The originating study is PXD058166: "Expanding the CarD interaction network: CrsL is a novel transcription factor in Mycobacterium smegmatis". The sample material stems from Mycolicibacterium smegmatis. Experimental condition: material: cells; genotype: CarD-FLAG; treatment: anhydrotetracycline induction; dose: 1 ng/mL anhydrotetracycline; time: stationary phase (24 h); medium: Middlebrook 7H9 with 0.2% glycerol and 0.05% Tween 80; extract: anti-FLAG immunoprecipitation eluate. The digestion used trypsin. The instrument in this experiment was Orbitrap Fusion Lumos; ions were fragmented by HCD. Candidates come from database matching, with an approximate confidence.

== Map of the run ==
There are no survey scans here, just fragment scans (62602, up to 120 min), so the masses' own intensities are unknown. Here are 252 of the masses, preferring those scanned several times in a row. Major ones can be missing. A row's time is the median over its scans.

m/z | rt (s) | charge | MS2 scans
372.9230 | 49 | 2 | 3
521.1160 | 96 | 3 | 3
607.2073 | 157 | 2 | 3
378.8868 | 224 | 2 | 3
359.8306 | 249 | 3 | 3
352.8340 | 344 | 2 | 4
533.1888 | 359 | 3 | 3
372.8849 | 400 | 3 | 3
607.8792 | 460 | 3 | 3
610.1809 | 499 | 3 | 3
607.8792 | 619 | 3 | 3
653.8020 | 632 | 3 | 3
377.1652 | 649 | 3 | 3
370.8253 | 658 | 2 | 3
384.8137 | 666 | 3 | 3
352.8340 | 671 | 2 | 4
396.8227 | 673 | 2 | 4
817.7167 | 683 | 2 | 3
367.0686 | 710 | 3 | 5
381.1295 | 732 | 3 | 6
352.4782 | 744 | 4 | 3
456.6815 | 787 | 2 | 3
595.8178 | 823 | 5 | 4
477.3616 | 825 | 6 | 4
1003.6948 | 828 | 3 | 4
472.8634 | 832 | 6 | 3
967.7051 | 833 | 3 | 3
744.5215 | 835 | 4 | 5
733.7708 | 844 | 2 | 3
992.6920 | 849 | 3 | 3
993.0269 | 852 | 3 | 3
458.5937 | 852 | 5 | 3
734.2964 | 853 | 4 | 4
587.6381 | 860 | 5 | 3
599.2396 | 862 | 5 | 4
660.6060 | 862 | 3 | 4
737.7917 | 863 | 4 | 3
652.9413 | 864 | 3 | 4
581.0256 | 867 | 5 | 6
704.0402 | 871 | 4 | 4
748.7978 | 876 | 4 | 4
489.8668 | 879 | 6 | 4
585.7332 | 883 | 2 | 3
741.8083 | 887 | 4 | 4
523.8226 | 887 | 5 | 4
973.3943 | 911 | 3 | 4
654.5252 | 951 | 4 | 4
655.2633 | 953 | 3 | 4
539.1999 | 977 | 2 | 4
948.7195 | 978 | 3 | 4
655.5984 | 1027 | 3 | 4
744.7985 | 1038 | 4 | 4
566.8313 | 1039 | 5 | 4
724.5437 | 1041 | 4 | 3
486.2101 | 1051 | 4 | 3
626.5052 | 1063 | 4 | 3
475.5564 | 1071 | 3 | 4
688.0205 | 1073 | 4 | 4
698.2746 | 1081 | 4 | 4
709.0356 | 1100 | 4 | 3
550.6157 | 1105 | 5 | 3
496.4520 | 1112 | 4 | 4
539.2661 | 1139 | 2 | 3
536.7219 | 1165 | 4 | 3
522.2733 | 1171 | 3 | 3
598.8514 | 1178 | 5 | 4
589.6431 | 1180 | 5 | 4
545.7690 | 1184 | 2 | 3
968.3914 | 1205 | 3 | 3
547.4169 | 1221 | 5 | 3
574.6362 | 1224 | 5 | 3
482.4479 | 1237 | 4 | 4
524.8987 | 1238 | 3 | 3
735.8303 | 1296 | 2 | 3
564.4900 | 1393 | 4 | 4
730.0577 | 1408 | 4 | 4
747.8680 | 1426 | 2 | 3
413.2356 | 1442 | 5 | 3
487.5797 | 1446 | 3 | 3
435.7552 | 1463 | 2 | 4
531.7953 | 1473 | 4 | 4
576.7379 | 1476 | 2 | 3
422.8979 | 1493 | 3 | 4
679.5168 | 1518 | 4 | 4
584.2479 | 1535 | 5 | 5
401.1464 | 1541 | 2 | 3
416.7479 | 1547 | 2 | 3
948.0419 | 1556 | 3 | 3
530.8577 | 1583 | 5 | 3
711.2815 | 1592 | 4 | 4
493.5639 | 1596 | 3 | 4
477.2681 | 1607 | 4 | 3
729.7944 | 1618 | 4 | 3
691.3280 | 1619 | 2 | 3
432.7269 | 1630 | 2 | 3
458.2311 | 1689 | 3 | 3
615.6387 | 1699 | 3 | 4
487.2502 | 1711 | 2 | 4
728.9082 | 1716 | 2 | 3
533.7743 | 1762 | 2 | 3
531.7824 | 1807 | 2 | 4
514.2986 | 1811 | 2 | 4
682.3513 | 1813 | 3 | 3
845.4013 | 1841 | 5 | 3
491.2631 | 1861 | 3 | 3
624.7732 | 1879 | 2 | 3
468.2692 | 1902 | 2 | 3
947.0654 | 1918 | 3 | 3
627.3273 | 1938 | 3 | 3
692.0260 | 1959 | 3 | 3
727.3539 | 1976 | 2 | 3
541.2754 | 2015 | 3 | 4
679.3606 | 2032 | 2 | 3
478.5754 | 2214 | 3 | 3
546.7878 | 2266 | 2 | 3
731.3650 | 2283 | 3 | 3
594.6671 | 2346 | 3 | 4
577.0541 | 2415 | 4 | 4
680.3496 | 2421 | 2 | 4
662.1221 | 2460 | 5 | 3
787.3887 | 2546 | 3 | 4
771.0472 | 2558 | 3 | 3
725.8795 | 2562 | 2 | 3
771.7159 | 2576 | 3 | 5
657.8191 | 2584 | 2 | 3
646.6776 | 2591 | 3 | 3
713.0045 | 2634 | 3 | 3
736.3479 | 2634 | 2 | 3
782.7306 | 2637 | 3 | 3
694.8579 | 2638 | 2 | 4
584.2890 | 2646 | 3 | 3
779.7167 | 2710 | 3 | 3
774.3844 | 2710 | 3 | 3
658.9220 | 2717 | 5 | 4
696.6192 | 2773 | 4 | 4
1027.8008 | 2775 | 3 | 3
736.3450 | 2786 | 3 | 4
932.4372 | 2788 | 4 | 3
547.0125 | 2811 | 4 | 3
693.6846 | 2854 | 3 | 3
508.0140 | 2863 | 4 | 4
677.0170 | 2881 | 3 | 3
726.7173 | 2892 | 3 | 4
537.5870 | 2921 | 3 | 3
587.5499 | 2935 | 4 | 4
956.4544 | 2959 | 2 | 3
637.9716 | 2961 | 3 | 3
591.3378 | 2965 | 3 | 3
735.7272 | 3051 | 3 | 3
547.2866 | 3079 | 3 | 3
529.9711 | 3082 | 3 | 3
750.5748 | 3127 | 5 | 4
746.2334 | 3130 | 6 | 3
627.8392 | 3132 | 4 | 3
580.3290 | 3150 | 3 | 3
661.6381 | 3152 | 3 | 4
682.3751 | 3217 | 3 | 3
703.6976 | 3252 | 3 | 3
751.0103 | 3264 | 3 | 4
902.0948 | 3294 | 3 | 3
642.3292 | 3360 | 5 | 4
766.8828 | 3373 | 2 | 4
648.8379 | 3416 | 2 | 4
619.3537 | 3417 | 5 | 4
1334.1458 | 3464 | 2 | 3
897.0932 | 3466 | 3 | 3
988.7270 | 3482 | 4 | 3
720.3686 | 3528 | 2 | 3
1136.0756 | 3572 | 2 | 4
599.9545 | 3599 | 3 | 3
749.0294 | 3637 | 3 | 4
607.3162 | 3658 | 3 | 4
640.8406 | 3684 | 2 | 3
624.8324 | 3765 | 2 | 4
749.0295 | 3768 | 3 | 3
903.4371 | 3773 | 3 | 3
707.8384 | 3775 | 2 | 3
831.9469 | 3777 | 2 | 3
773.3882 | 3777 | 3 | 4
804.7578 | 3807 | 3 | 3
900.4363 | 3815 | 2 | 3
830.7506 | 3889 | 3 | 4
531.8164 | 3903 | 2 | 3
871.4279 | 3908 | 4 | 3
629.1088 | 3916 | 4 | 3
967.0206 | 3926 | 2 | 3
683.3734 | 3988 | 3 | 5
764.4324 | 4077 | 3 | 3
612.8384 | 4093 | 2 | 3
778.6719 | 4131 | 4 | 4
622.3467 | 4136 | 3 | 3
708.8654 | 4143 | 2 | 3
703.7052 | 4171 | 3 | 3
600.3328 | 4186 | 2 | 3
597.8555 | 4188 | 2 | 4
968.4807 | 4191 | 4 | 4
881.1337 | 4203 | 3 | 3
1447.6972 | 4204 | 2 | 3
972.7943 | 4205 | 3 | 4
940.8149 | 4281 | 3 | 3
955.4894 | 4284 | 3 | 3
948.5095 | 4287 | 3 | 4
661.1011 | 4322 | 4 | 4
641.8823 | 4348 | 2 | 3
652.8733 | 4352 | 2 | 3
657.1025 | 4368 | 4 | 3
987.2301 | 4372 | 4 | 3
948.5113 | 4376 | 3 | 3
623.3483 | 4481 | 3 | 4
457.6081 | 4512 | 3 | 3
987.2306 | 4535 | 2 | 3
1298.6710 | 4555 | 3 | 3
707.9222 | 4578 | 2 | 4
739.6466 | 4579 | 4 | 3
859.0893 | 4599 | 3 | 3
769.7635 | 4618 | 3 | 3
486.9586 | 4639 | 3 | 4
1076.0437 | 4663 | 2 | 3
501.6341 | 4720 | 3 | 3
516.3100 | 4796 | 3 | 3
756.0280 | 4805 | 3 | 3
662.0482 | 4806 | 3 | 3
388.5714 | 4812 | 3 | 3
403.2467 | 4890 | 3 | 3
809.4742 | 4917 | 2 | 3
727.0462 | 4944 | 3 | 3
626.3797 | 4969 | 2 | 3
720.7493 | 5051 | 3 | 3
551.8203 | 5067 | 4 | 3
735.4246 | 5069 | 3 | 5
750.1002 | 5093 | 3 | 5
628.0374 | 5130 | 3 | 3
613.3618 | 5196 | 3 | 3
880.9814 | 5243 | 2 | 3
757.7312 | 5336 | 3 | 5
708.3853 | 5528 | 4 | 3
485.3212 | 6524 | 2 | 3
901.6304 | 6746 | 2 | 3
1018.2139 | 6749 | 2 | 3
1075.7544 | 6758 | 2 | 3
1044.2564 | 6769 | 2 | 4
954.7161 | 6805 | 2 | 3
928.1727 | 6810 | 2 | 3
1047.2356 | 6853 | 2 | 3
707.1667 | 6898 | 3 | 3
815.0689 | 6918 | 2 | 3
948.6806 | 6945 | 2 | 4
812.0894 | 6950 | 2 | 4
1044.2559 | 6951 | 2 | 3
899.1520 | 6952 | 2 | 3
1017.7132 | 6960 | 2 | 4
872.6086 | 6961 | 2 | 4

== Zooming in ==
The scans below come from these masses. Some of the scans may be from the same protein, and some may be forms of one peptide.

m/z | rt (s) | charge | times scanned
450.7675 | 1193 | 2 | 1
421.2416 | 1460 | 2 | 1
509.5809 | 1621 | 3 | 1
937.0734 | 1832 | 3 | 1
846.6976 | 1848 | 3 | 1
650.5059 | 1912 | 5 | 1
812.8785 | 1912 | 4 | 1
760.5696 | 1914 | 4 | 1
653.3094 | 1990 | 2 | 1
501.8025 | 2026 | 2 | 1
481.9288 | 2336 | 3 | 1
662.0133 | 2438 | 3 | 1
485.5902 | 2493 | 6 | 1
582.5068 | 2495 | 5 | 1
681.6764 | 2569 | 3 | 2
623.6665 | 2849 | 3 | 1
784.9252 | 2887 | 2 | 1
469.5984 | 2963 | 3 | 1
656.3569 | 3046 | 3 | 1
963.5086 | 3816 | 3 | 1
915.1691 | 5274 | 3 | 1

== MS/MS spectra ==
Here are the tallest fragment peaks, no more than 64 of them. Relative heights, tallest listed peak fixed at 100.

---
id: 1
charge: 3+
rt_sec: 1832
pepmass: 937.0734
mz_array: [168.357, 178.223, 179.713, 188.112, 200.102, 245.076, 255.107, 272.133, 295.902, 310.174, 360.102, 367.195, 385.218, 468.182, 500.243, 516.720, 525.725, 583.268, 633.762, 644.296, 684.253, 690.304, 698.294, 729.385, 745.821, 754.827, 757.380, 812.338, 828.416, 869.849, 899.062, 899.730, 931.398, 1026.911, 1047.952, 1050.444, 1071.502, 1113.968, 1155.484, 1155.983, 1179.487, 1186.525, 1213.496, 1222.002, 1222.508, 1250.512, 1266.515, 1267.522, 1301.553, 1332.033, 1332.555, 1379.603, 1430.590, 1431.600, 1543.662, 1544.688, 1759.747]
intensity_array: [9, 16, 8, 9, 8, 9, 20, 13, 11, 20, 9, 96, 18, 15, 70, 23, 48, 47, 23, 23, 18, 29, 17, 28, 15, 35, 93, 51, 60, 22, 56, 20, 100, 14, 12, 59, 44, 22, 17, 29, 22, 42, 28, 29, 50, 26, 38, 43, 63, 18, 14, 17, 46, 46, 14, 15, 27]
Peak labels: 310.17 y2 +YK, 367.20 y3 +G, 583.27 y5 +TD, 698.29 y6 +D, 812.34 y7 +N, 1050.44 y9 +HT, 525.73 y9²⁺, 1179.49 y10 +E, 1266.52 y11 +S, 633.76 y11²⁺, 1379.60 y12 +L, 690.30 y12²⁺, 754.83 y13²⁺ +E, 869.85 y15²⁺ +DD, 1026.91 y18²⁺ +AQD, 1155.48 y21²⁺ +SGL, 272.13 b2 +DR, 385.22 b3 +I, 500.24 b4 +D, 644.30 b6 +SG, 757.38 b7 +L, 828.42 b8 +A, 1071.50 b10 +QD, 1186.53 b11 +D, 1301.55 b12 +D, 1430.59 b13 +E, 1759.75 b16 +LSE, 1113.97 b20²⁺, 1222.00 b22²⁺ +TD, 1250.51 b23²⁺ +G, 1332.03 b24²⁺ +Y, 516.72 y9-H2O²⁺, 745.82 y13-H2O²⁺, 255.11 b2-NH3, 1155.98 b21-NH3²⁺, 1213.50 b22-NH3²⁺, 729.39 a7, 931.40 precursor-NH3³⁺, 200.10 internal AQ, 245.08 internal DE, 360.10 internal DDE, 468.18 internal HTND, 1222.51 b22²⁺+i, 1267.52 y11+i, 1431.60 b13+i
Candidates:
1. DRIDSGLAQDDDELSEHTNDTDGYK | 99%
From: Preprotein translocase, YajC subunit (yajC, A0QWJ1)

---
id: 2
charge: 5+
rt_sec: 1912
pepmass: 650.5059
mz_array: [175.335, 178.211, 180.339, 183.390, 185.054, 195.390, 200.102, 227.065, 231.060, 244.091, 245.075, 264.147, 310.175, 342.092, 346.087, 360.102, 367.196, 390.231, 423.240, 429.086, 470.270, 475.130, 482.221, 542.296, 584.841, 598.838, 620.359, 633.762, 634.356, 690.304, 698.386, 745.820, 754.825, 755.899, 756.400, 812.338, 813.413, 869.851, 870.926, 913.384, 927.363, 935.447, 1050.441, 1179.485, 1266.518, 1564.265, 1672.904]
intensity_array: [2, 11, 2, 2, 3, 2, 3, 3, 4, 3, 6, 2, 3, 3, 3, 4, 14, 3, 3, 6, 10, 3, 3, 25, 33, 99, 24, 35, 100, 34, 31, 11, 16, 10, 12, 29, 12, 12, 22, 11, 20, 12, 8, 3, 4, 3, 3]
Relative to scan 1, the neutral mass is about 439.29 Da heavier. The peaks in common include scan 1's y7, y9, y10, y11, y11²⁺, y12²⁺, y13²⁺ and y15²⁺.
Peak labels: 310.18 y2 +YK, 367.20 y3 +G, 482.22 y4 +D, 812.34 y7 +NDT, 913.38 y8 +T, 1050.44 y9 +H, 1179.49 y10 +E, 1266.52 y11 +S, 633.76 y11²⁺, 690.30 y12²⁺ +L, 754.83 y13²⁺ +E, 869.85 y15²⁺ +DD, 927.36 y16²⁺ +D, 470.27 b8²⁺, 542.30 b10²⁺ +SG, 598.84 b11²⁺ +L, 634.36 b12²⁺ +A, 423.24 b12³⁺, 698.39 b13²⁺ +Q, 755.90 b14²⁺ +D, 813.41 b15²⁺ +D, 870.93 b16²⁺ +D, 935.45 b17²⁺ +E, 745.82 y13-H2O²⁺, 200.10 internal AQ, 227.07 internal DE-H2O, 231.06 internal DD, 244.09 internal QD, 245.08 internal DE, 342.09 internal DDE-H2O, 346.09 internal DDD, 360.10 internal DDE, 475.13 internal DDDE, 756.40 b14²⁺+i
Candidates:
1. LAVRDRIDSGLAQDDDELSEHTNDTDGYK | 99%
From: Preprotein translocase, YajC subunit (yajC, A0QWJ1)

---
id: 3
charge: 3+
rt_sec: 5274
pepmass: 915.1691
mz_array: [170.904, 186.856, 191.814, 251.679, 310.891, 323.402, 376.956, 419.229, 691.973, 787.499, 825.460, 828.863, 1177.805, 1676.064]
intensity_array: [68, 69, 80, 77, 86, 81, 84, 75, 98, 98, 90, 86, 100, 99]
Peak labels: no ion series assigned
Candidates: unknown

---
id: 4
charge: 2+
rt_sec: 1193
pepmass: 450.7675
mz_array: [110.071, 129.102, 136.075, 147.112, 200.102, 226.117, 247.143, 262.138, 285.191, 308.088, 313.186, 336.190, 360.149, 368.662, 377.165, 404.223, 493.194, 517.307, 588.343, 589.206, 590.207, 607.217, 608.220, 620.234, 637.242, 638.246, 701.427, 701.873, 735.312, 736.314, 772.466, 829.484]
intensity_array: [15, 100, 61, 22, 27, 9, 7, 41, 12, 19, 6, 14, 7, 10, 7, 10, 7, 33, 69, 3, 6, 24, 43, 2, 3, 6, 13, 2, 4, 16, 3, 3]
Peak labels: 404.22 y3 +QTR, 517.31 y4 +L, 588.34 y5 +A, 701.43 y6 +I, 772.47 y7 +A, 829.48 y8 +G, 200.10 b3 +AGA, 313.19 b4 +I, 285.19 a4
Candidates:
1. AGAIALQTR | 99%
From: Iron-sulfur cluster carrier protein (MSMEG_5068, A0R2D0)

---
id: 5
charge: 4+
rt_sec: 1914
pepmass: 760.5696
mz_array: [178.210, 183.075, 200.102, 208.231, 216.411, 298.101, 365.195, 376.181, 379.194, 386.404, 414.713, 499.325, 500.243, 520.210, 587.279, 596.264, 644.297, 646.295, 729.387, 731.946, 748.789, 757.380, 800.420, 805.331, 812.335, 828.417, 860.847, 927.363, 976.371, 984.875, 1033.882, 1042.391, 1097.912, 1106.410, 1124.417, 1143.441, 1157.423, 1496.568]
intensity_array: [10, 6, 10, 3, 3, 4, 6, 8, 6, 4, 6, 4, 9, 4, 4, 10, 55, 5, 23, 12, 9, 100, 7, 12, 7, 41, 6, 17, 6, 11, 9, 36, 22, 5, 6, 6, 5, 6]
Relative to scan 1, the neutral mass is about 230.05 Da heavier. Shared peaks include that scan's b4, b6, b7 and b8. Shifted by that mass, divided by the ion's charge: scan 1's y7 to 1042.39 (y9 here), y11 to 1496.57 (y13 here), y11²⁺ to 748.79 (y13²⁺ here), y12²⁺ to 805.33 (y14²⁺ here), y15²⁺ to 984.88 (y17²⁺ here).
Peak labels: 376.18 y3 +KND, 596.26 y5 +GY, 812.34 y7 +TD, 927.36 y8 +D, 1042.39 y9 +N(deam), 1143.44 y10 +T, 1496.57 y13 +SEH, 748.79 y13²⁺, 805.33 y14²⁺ +L, 984.88 y17²⁺ +DDE, 1106.41 y19²⁺ +QD, 500.24 b4, 587.28 b5 +S, 644.30 b6 +G, 757.38 b7 +L, 379.19 b7²⁺, 828.42 b8 +A, 414.71 b8²⁺, 860.85 y15-H2O²⁺, 976.37 y17-NH3²⁺, 1033.88 y18-NH3²⁺, 1097.91 y19-NH3²⁺, 729.39 a7, 800.42 a8, 200.10 internal AQ
Candidates:
1. DRIDSGLAQDDDELSEHTN(deam)DTDGYKND | 95%
From: Preprotein translocase, YajC subunit (yajC, A0QWJ1)

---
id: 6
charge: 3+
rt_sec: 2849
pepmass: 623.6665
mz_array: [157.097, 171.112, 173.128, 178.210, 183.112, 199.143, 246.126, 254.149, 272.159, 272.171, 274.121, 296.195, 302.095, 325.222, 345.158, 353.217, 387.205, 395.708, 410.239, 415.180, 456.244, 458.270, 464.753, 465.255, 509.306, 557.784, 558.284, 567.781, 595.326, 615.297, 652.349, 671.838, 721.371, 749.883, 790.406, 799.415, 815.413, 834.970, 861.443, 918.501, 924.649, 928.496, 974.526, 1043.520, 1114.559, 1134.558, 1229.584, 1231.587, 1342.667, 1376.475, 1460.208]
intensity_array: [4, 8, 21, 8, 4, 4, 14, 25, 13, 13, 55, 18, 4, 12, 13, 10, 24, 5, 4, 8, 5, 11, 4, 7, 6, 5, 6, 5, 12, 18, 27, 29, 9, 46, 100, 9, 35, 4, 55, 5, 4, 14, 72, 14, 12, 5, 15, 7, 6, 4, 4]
Peak labels: 272.17 y2 +PR, 458.27 y4 +SV, 595.33 y5 +H, 652.35 y6 +G, 815.41 y7 +Y, 928.50 y8 +I, 464.75 y8²⁺, 1043.52 y9 +D, 1114.56 y10 +A, 557.78 y10²⁺, 1229.58 y11 +D, 615.30 y11²⁺, 1342.67 y12 +L, 671.84 y12²⁺, 721.37 y13²⁺ +V, 171.11 b2 +GL, 272.16 b3 +T, 749.88 b15²⁺, 799.42 b16²⁺ +V, 254.15 b3-H2O, 353.22 b4-H2O, 410.24 b5-H2O, 509.31 b6-H2O, 790.41 b16-H2O²⁺, 157.10 internal VG, 302.10 internal DAD, 415.18 internal LDAD, 558.28 y10²⁺+i
Candidates:
1. GLTVGVLDADIYGHSVPR | 99%
From: Iron-sulfur cluster carrier protein (MSMEG_5068, A0R2D0)
Probable second peptide in the scan: LC(cam)LAPNGDLFK [z=2] - 274.12 b2, 387.21 b3, 861.44 y8, 974.53 y9, 1134.56 y10

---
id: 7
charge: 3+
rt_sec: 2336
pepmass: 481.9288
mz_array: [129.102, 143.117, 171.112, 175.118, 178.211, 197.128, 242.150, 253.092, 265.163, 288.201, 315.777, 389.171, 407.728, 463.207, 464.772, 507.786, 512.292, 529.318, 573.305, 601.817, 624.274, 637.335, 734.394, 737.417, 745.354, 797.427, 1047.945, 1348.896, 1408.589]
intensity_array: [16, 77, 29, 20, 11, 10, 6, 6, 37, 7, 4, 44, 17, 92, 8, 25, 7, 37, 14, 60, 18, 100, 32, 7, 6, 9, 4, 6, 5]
Peak labels: 175.12 y1 +R, 529.32 y4 +PTR, 265.16 y4²⁺, 407.73 y7²⁺ +GLD, 507.79 y9²⁺ +SL, 573.31 y10²⁺ +M, 601.82 y11²⁺ +G, 637.34 y12²⁺ +A, 171.11 b2 +GL, 242.15 b3 +A, 512.29 y4-NH3, 797.43 y7-NH3, 143.12 a2
Candidates:
1. GLAGMSLGLDPTRR | 99%
From: Iron-sulfur cluster carrier protein (MSMEG_5068, A0R2D0)

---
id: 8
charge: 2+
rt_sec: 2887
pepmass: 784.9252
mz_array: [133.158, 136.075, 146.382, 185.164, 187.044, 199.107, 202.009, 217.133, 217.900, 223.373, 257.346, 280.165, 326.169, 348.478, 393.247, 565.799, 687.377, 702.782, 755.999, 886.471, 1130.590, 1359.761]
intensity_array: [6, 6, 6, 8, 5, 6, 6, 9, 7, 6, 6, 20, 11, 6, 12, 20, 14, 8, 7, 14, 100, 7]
Peak labels: 687.38 y6, 886.47 y8 +AQ, 1130.59 y10 +PF, 565.80 y10²⁺, 326.17 b3 +EPV, 199.11 a2
Candidates:
1. EPVIPFAQPNSLTR | 90%
From: Iron-sulfur cluster carrier protein (MSMEG_5068, A0R2D0)

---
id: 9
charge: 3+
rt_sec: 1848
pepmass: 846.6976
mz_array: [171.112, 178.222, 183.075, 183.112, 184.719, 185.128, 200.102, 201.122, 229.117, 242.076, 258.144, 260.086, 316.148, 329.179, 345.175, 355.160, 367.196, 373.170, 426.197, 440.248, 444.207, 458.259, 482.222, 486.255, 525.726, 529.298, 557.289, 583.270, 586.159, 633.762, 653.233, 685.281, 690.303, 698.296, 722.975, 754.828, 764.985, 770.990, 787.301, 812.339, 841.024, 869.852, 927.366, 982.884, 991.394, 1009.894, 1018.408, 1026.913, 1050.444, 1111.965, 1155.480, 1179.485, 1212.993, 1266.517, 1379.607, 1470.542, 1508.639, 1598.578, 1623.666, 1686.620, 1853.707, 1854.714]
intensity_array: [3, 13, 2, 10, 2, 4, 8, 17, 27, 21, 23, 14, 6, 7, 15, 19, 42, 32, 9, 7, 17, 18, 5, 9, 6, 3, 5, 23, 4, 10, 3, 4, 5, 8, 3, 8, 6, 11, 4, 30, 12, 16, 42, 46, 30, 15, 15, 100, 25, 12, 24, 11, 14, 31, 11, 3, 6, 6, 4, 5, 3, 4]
Compared with scan 1, this peptide measures about 271.13 Da lighter. Recurring here: that scan's y11, y11²⁺, y12, y12²⁺, y13²⁺, y15²⁺, y18²⁺ and y21²⁺. Shifted by that mass: scan 1's b4 to 229.12 (b2 here), b6 to 373.17 (b4 here), b7 to 486.26 (b5 here), b8 to 557.29 (b6 here).
Peak labels: 367.20 y3 +GYK, 482.22 y4 +D, 583.27 y5 +T, 698.30 y6 +D, 812.34 y7 +N, 1050.44 y9 +HT, 525.73 y9²⁺, 1179.49 y10 +E, 1266.52 y11 +S, 633.76 y11²⁺, 1379.61 y12 +L, 690.30 y12²⁺, 1508.64 y13 +E, 754.83 y13²⁺, 1623.67 y14 +D, 869.85 y15²⁺ +D, 1853.71 y16 +D, 927.37 y16²⁺, 991.39 y17²⁺ +Q, 1026.91 y18²⁺ +A, 1111.97 y20²⁺ +GL, 1155.48 y21²⁺ +S, 1212.99 y22²⁺ +D, 229.12 b2 +ID, 316.15 b3 +S, 373.17 b4 +G, 486.26 b5 +L, 557.29 b6 +A, 982.88 y17-NH3²⁺, 1018.41 y18-NH3²⁺, 355.16 b4-H2O, 201.12 a2, 345.18 a4, 458.26 a5, 529.30 a6, 841.02 precursor-NH3³⁺, 171.11 internal GL, 185.13 internal LA, 200.10 internal AQ, 242.08 internal DSG-H2O, 258.14 internal SGL, 260.09 internal DSG, 329.18 internal SGLA, 1854.71 y16+i
Candidates:
1. IDSGLAQDDDELSEHTNDTDGYK | 99%
From: Preprotein translocase, YajC subunit (yajC, A0QWJ1)

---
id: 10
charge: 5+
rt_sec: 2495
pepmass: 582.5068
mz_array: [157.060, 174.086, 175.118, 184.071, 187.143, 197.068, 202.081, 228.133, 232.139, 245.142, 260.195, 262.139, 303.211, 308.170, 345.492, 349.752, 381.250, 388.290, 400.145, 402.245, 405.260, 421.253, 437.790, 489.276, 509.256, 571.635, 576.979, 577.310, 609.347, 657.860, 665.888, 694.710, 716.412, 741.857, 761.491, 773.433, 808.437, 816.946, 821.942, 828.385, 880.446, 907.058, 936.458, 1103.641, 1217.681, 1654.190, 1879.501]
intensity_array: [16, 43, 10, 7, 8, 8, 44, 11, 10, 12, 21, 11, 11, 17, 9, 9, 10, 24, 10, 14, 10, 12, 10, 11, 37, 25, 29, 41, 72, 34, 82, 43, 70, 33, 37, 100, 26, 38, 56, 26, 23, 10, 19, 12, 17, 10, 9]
Peak labels: 175.12 y1 +R, 303.21 y2 +K, 489.28 y4 +GE, 245.14 y4²⁺, 880.45 y7 +YLD, 509.26 y8²⁺ +H, 657.86 y11²⁺ +ALL, 308.17 b3 +VAH, 421.25 b4 +I, 828.39 b7 +EYD
Candidates:
1. VAHIEYDPNRTANIALLHYLDGEKR | 90%
From: Large ribosomal subunit protein uL2 (rplB, A0QSD4)

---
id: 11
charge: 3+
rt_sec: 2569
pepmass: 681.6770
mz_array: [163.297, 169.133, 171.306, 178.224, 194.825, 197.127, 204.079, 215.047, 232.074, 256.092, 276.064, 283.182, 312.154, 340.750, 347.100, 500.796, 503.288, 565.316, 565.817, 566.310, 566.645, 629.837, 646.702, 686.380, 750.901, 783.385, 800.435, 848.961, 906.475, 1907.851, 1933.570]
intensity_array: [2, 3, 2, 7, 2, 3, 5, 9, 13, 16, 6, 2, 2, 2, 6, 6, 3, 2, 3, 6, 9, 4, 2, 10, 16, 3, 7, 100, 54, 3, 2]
Peak labels: 503.29 y4, 500.80 y8²⁺, 565.32 y9²⁺ +E, 629.84 y10²⁺ +E, 686.38 y11²⁺ +L, 750.90 y12²⁺ +E, 800.44 y13²⁺ +V, 848.96 y14²⁺ +P, 566.31 y14³⁺, 906.48 y15²⁺ +D, 232.07 b2 +AC(cam), 347.10 b3 +D, 204.08 a2, 169.13 internal PV-CO, 197.13 internal PV, 276.06 internal C(cam)D, 312.15 internal DPV, 565.82 y9²⁺+i, 566.65 y14³⁺+i
Candidates:
1. AC(cam)DPVELEELRVEQVTR | 99%
From: Acyl-acyl-carrier protein desaturase DesA1 (des, I7FL78)

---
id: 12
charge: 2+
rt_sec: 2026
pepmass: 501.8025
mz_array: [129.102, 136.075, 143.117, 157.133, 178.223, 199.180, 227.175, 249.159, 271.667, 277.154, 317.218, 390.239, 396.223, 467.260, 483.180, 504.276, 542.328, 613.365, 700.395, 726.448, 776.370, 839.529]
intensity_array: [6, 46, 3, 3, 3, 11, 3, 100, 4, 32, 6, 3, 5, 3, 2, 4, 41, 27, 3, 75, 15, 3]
Peak labels: 317.22 y3 +GLK, 542.33 y5 +PQ, 271.67 y5²⁺, 613.37 y6 +A, 726.45 y7 +I, 839.53 y8 +I, 277.15 b2 +YI, 390.24 b3 +I, 129.10 y1-H2O, 249.16 a2, 199.18 internal II-CO, 227.18 internal II, 396.22 internal PQGL, 136.08 imm(Y)
Candidates:
1. YIIAPQGLK | 99%
From: Large ribosomal subunit protein uL2 (rplB, A0QSD4)

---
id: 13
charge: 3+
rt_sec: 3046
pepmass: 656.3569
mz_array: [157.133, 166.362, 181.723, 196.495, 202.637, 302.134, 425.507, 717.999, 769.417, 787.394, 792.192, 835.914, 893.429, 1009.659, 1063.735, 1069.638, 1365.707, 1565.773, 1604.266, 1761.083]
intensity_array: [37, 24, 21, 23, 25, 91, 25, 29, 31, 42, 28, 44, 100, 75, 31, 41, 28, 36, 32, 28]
Peak labels: no ion series assigned
Candidates: none found

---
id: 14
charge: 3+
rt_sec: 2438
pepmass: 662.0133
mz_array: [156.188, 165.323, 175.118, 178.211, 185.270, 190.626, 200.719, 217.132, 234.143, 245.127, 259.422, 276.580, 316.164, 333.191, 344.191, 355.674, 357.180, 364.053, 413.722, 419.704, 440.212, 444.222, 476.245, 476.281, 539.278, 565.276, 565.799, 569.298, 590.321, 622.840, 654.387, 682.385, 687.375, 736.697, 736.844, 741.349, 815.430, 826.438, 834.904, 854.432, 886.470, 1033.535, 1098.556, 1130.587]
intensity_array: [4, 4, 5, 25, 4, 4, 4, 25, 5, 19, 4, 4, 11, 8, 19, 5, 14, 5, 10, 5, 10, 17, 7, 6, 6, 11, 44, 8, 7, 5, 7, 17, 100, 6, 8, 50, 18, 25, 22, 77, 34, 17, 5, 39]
Relative to scan 8, the neutral mass is about 415.18 Da heavier. The peaks in common include scan 8's y6, y8, y10 and y10²⁺. Moved by the same mass: that scan's b3 to 741.35 (b7 here).
Peak labels: 175.12 y1 +R, 476.28 y4 +SLT, 590.32 y5 +N, 687.38 y6 +P, 344.19 y6²⁺, 815.43 y7 +Q, 886.47 y8 +A, 1033.54 y9 +F, 1130.59 y10 +P, 565.80 y10²⁺, 741.35 b7, 854.43 b8 +I, 476.25 b9²⁺ +P, 1098.56 b10 +F, 826.44 a8, 217.13 internal PF-CO, 245.13 internal PF, 316.16 internal PFA, 444.22 internal PFAQ
Candidates:
1. GDSREPVIPFAQPNSLTR | 99%
From: Iron-sulfur cluster carrier protein (MSMEG_5068, A0R2D0)

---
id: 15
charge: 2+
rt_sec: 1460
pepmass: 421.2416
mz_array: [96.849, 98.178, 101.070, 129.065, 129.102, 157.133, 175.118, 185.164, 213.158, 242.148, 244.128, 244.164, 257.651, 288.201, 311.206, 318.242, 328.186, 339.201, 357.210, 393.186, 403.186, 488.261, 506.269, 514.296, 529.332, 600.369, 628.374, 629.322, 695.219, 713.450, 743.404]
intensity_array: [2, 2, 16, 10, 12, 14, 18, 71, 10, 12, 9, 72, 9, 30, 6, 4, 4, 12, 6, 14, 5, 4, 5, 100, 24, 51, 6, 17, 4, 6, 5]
Peak labels: 175.12 y1 +R, 288.20 y2 +L, 514.30 y4 +PE, 257.65 y4²⁺, 629.32 y5 +D, 213.16 b2 +VI, 328.19 b3 +D, 185.16 a2
Candidates:
1. VIDPELR | 90%
From: Iron-sulfur cluster carrier protein (MSMEG_5068, A0R2D0)

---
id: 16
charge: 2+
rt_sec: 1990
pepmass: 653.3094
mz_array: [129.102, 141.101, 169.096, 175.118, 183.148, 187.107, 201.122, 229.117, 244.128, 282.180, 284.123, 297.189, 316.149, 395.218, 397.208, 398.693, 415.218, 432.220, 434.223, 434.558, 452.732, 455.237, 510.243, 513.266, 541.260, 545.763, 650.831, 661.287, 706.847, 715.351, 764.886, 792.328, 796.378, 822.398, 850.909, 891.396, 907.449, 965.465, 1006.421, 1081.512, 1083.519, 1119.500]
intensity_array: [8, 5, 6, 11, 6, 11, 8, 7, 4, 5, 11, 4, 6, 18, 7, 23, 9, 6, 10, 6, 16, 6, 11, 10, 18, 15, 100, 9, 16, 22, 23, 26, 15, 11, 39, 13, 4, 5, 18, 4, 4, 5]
Peak labels: 175.12 y1 +R, 432.22 y3 +EQ, 661.29 y5 +ND, 792.33 y6 +M, 891.40 y7 +V, 1006.42 y8 +D, 1119.50 y9 +L, 187.11 b2 +VS, 415.22 b4 +LD, 169.10 b2-H2O, 282.18 b3-H2O, 397.21 b4-H2O, 316.15 internal SLD
Candidates:
1. VSLDVMNDEQR | 99%
From: Iron-sulfur cluster carrier protein (MSMEG_5068, A0R2D0)
Probable second peptide in the scan: PAKTDPADLGDVEPLADDTASQARR [z=4] - 297.19 b3, 513.27 b5, 796.38 b8, 1081.51 b11

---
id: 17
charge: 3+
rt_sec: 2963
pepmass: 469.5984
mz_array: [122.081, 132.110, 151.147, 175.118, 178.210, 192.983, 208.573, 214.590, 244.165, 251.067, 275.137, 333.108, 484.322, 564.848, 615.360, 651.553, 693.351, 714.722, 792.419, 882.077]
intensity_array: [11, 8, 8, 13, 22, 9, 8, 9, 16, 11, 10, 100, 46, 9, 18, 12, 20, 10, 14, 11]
Peak labels: 175.12 y1 +R, 484.32 y4 +PVL, 615.36 y5 +M, 693.35 b6, 792.42 b7 +V
Candidates:
1. IHLDDVVMPVLR | 90%
From: Acyl-acyl-carrier protein desaturase DesA1 (des, I7FL78)

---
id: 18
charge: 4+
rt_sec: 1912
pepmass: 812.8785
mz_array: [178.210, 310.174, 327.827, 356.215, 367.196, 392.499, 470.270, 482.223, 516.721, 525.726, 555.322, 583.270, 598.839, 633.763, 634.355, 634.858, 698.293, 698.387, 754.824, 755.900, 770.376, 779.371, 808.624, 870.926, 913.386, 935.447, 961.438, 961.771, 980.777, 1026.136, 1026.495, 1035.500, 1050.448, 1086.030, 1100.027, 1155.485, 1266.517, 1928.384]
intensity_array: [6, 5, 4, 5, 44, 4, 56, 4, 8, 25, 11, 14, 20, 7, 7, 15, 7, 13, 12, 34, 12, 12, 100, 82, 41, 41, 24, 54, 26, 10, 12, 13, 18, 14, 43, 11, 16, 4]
Same neutral mass as scan 2, at another charge and at about the same time. Recurring here: scan 2's y2, y3, y4, y8, y9, y11, y11²⁺ and y13²⁺.
Peak labels: 310.17 y2 +YK, 367.20 y3 +G, 482.22 y4 +D, 583.27 y5 +T, 698.29 y6 +D, 913.39 y8 +TN, 1050.45 y9 +H, 525.73 y9²⁺, 1266.52 y11 +SE, 633.76 y11²⁺, 754.82 y13²⁺ +EL, 1155.49 y21²⁺, 555.32 b5, 356.22 b6²⁺ +R, 470.27 b8²⁺ +ID, 598.84 b11²⁺ +SGL, 634.36 b12²⁺ +A, 698.39 b13²⁺ +Q, 755.90 b14²⁺ +D, 870.93 b16²⁺ +DD, 935.45 b17²⁺ +E, 1035.50 b19²⁺ +LS, 1100.03 b20²⁺ +E, 779.37 b21³⁺ +H, 961.44 b26³⁺, 516.72 y9-H2O²⁺, 1026.50 b19-H2O²⁺, 808.62 precursor-NH3⁴⁺, 961.77 b26³⁺+i
Candidates:
1. LAVRDRIDSGLAQDDDELSEHTNDTDGYK | 99%
From: Preprotein translocase, YajC subunit (yajC, A0QWJ1)

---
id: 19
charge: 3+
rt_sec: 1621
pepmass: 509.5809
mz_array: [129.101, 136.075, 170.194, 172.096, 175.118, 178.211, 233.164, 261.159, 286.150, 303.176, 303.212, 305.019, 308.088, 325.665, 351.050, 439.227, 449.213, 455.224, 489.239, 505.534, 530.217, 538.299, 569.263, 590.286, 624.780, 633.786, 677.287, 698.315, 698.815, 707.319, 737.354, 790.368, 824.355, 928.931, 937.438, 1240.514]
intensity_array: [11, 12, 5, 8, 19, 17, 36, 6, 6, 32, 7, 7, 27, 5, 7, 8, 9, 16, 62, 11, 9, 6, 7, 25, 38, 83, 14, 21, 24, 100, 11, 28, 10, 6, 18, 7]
Peak labels: 175.12 y1 +R, 303.18 y3 +GA, 489.24 y5 +GE, 590.29 y6 +T, 737.35 y7 +F, 569.26 y10²⁺ +RED, 633.79 y11²⁺ +E, 707.32 y12²⁺ +F, 261.16 b2 +IF, 790.37 b6, 937.44 b7 +F, 286.15 y3-NH3, 624.78 y11-H2O²⁺, 698.32 y12-H2O²⁺, 233.16 a2, 530.22 internal ERED, 698.82 y12-H2O²⁺+i
Candidates:
1. IFEREDFTGEGAR | 99%
From: Acyl-acyl-carrier protein desaturase DesA1 (des, I7FL78)

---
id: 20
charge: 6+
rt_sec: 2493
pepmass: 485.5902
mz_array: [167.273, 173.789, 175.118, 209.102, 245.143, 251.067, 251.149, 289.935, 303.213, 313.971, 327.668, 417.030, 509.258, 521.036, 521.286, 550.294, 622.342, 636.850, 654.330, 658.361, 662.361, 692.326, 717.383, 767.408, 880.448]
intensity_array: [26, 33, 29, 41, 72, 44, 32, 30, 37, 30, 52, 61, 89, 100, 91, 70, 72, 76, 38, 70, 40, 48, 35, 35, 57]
The same neutral mass as scan 10, in a different charge state and at about the same time. Recurring here: scan 10's y1, y2, y4²⁺, y7 and y8²⁺.
Peak labels: 175.12 y1 +R, 303.21 y2 +K, 245.14 y4²⁺ +GE, 717.38 y6 +LD, 880.45 y7 +Y, 509.26 y8²⁺ +H, 622.34 y10²⁺ +LL, 550.29 b5, 654.33 internal PNRTAN
Candidates:
1. VAHIEYDPNRTANIALLHYLDGEKR | 90%
From: Large ribosomal subunit protein uL2 (rplB, A0QSD4)

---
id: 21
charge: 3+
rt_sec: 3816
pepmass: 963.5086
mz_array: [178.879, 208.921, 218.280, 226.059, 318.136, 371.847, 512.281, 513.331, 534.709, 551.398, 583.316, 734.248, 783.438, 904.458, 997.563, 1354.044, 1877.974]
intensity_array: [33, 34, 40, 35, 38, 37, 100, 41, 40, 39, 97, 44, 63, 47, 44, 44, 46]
Peak labels: 512.28 y5, 583.32 y6 +A, 783.44 y8 +VT, 997.56 y10 +TI
Candidates:
1. VVDAGLVHGDPVDFAANTLTIVTAPGNPK | 60%
2. other | 40%
From: Molybdate ABC transporter, periplasmic molybdate-binding protein (modA, I7FZ94), if the peptide is right

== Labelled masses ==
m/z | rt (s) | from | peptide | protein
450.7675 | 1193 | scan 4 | AGAIALQTR | Iron-sulfur cluster carrier protein (A0R2D0)
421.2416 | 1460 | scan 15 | VIDPELR | Iron-sulfur cluster carrier protein (A0R2D0)
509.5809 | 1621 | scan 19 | IFEREDFTGEGAR | des
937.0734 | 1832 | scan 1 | DRIDSGLAQDDDELSEHTNDTDGYK | yajC
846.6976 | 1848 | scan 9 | IDSGLAQDDDELSEHTNDTDGYK | yajC
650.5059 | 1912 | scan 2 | LAVRDRIDSGLAQDDDELSEHTNDTDGYK | yajC
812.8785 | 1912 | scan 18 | LAVRDRIDSGLAQDDDELSEHTNDTDGYK | yajC
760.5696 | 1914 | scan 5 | DRIDSGLAQDDDELSEHTN(deam)DTDGYKND | yajC
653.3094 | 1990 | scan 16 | VSLDVMNDEQR | Iron-sulfur cluster carrier protein (A0R2D0)
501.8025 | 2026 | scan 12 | YIIAPQGLK | rplB
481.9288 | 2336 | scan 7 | GLAGMSLGLDPTRR | Iron-sulfur cluster carrier protein (A0R2D0)
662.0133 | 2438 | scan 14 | GDSREPVIPFAQPNSLTR | Iron-sulfur cluster carrier protein (A0R2D0)
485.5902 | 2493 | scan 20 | VAHIEYDPNRTANIALLHYLDGEKR | rplB
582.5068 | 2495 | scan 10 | VAHIEYDPNRTANIALLHYLDGEKR | rplB
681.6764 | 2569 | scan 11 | AC(cam)DPVELEELRVEQVTR | des
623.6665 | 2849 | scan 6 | GLTVGVLDADIYGHSVPR | Iron-sulfur cluster carrier protein (A0R2D0)
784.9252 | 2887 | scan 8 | EPVIPFAQPNSLTR | Iron-sulfur cluster carrier protein (A0R2D0)
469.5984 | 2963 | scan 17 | IHLDDVVMPVLR | des
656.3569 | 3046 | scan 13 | unknown | -
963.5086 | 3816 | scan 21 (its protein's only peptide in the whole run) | VVDAGLVHGDPVDFAANTLTIVTAPGNPK (uncertain) | modA, if the peptide is right (rests on one peptide)
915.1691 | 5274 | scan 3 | unknown | -

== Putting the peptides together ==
- Scans 1, 2, 5, 9 and 18: 4 peptides of Preprotein translocase, YajC subunit (yajC, A0QWJ1). These scans cover residues 77-107 of its 107 residues.
- Scans 4, 6, 7, 8, 14, 15 and 16: 7 peptides of Iron-sulfur cluster carrier protein (MSMEG_5068, A0R2D0). These scans cover residues 18-24, 80-90, 99-116, 144-161, 266-274 and 366-379 of its 379 residues.
- Scans 10, 12 and 20: 2 peptides of Large ribosomal subunit protein uL2 (rplB, A0QSD4). These scans cover residues 79-112 of its 278 residues.
- Scans 11, 17 and 19: 3 peptides of Acyl-acyl-carrier protein desaturase DesA1 (des, I7FL78). These scans cover residues 124-140, 258-269 and 273-285 of its 334 residues.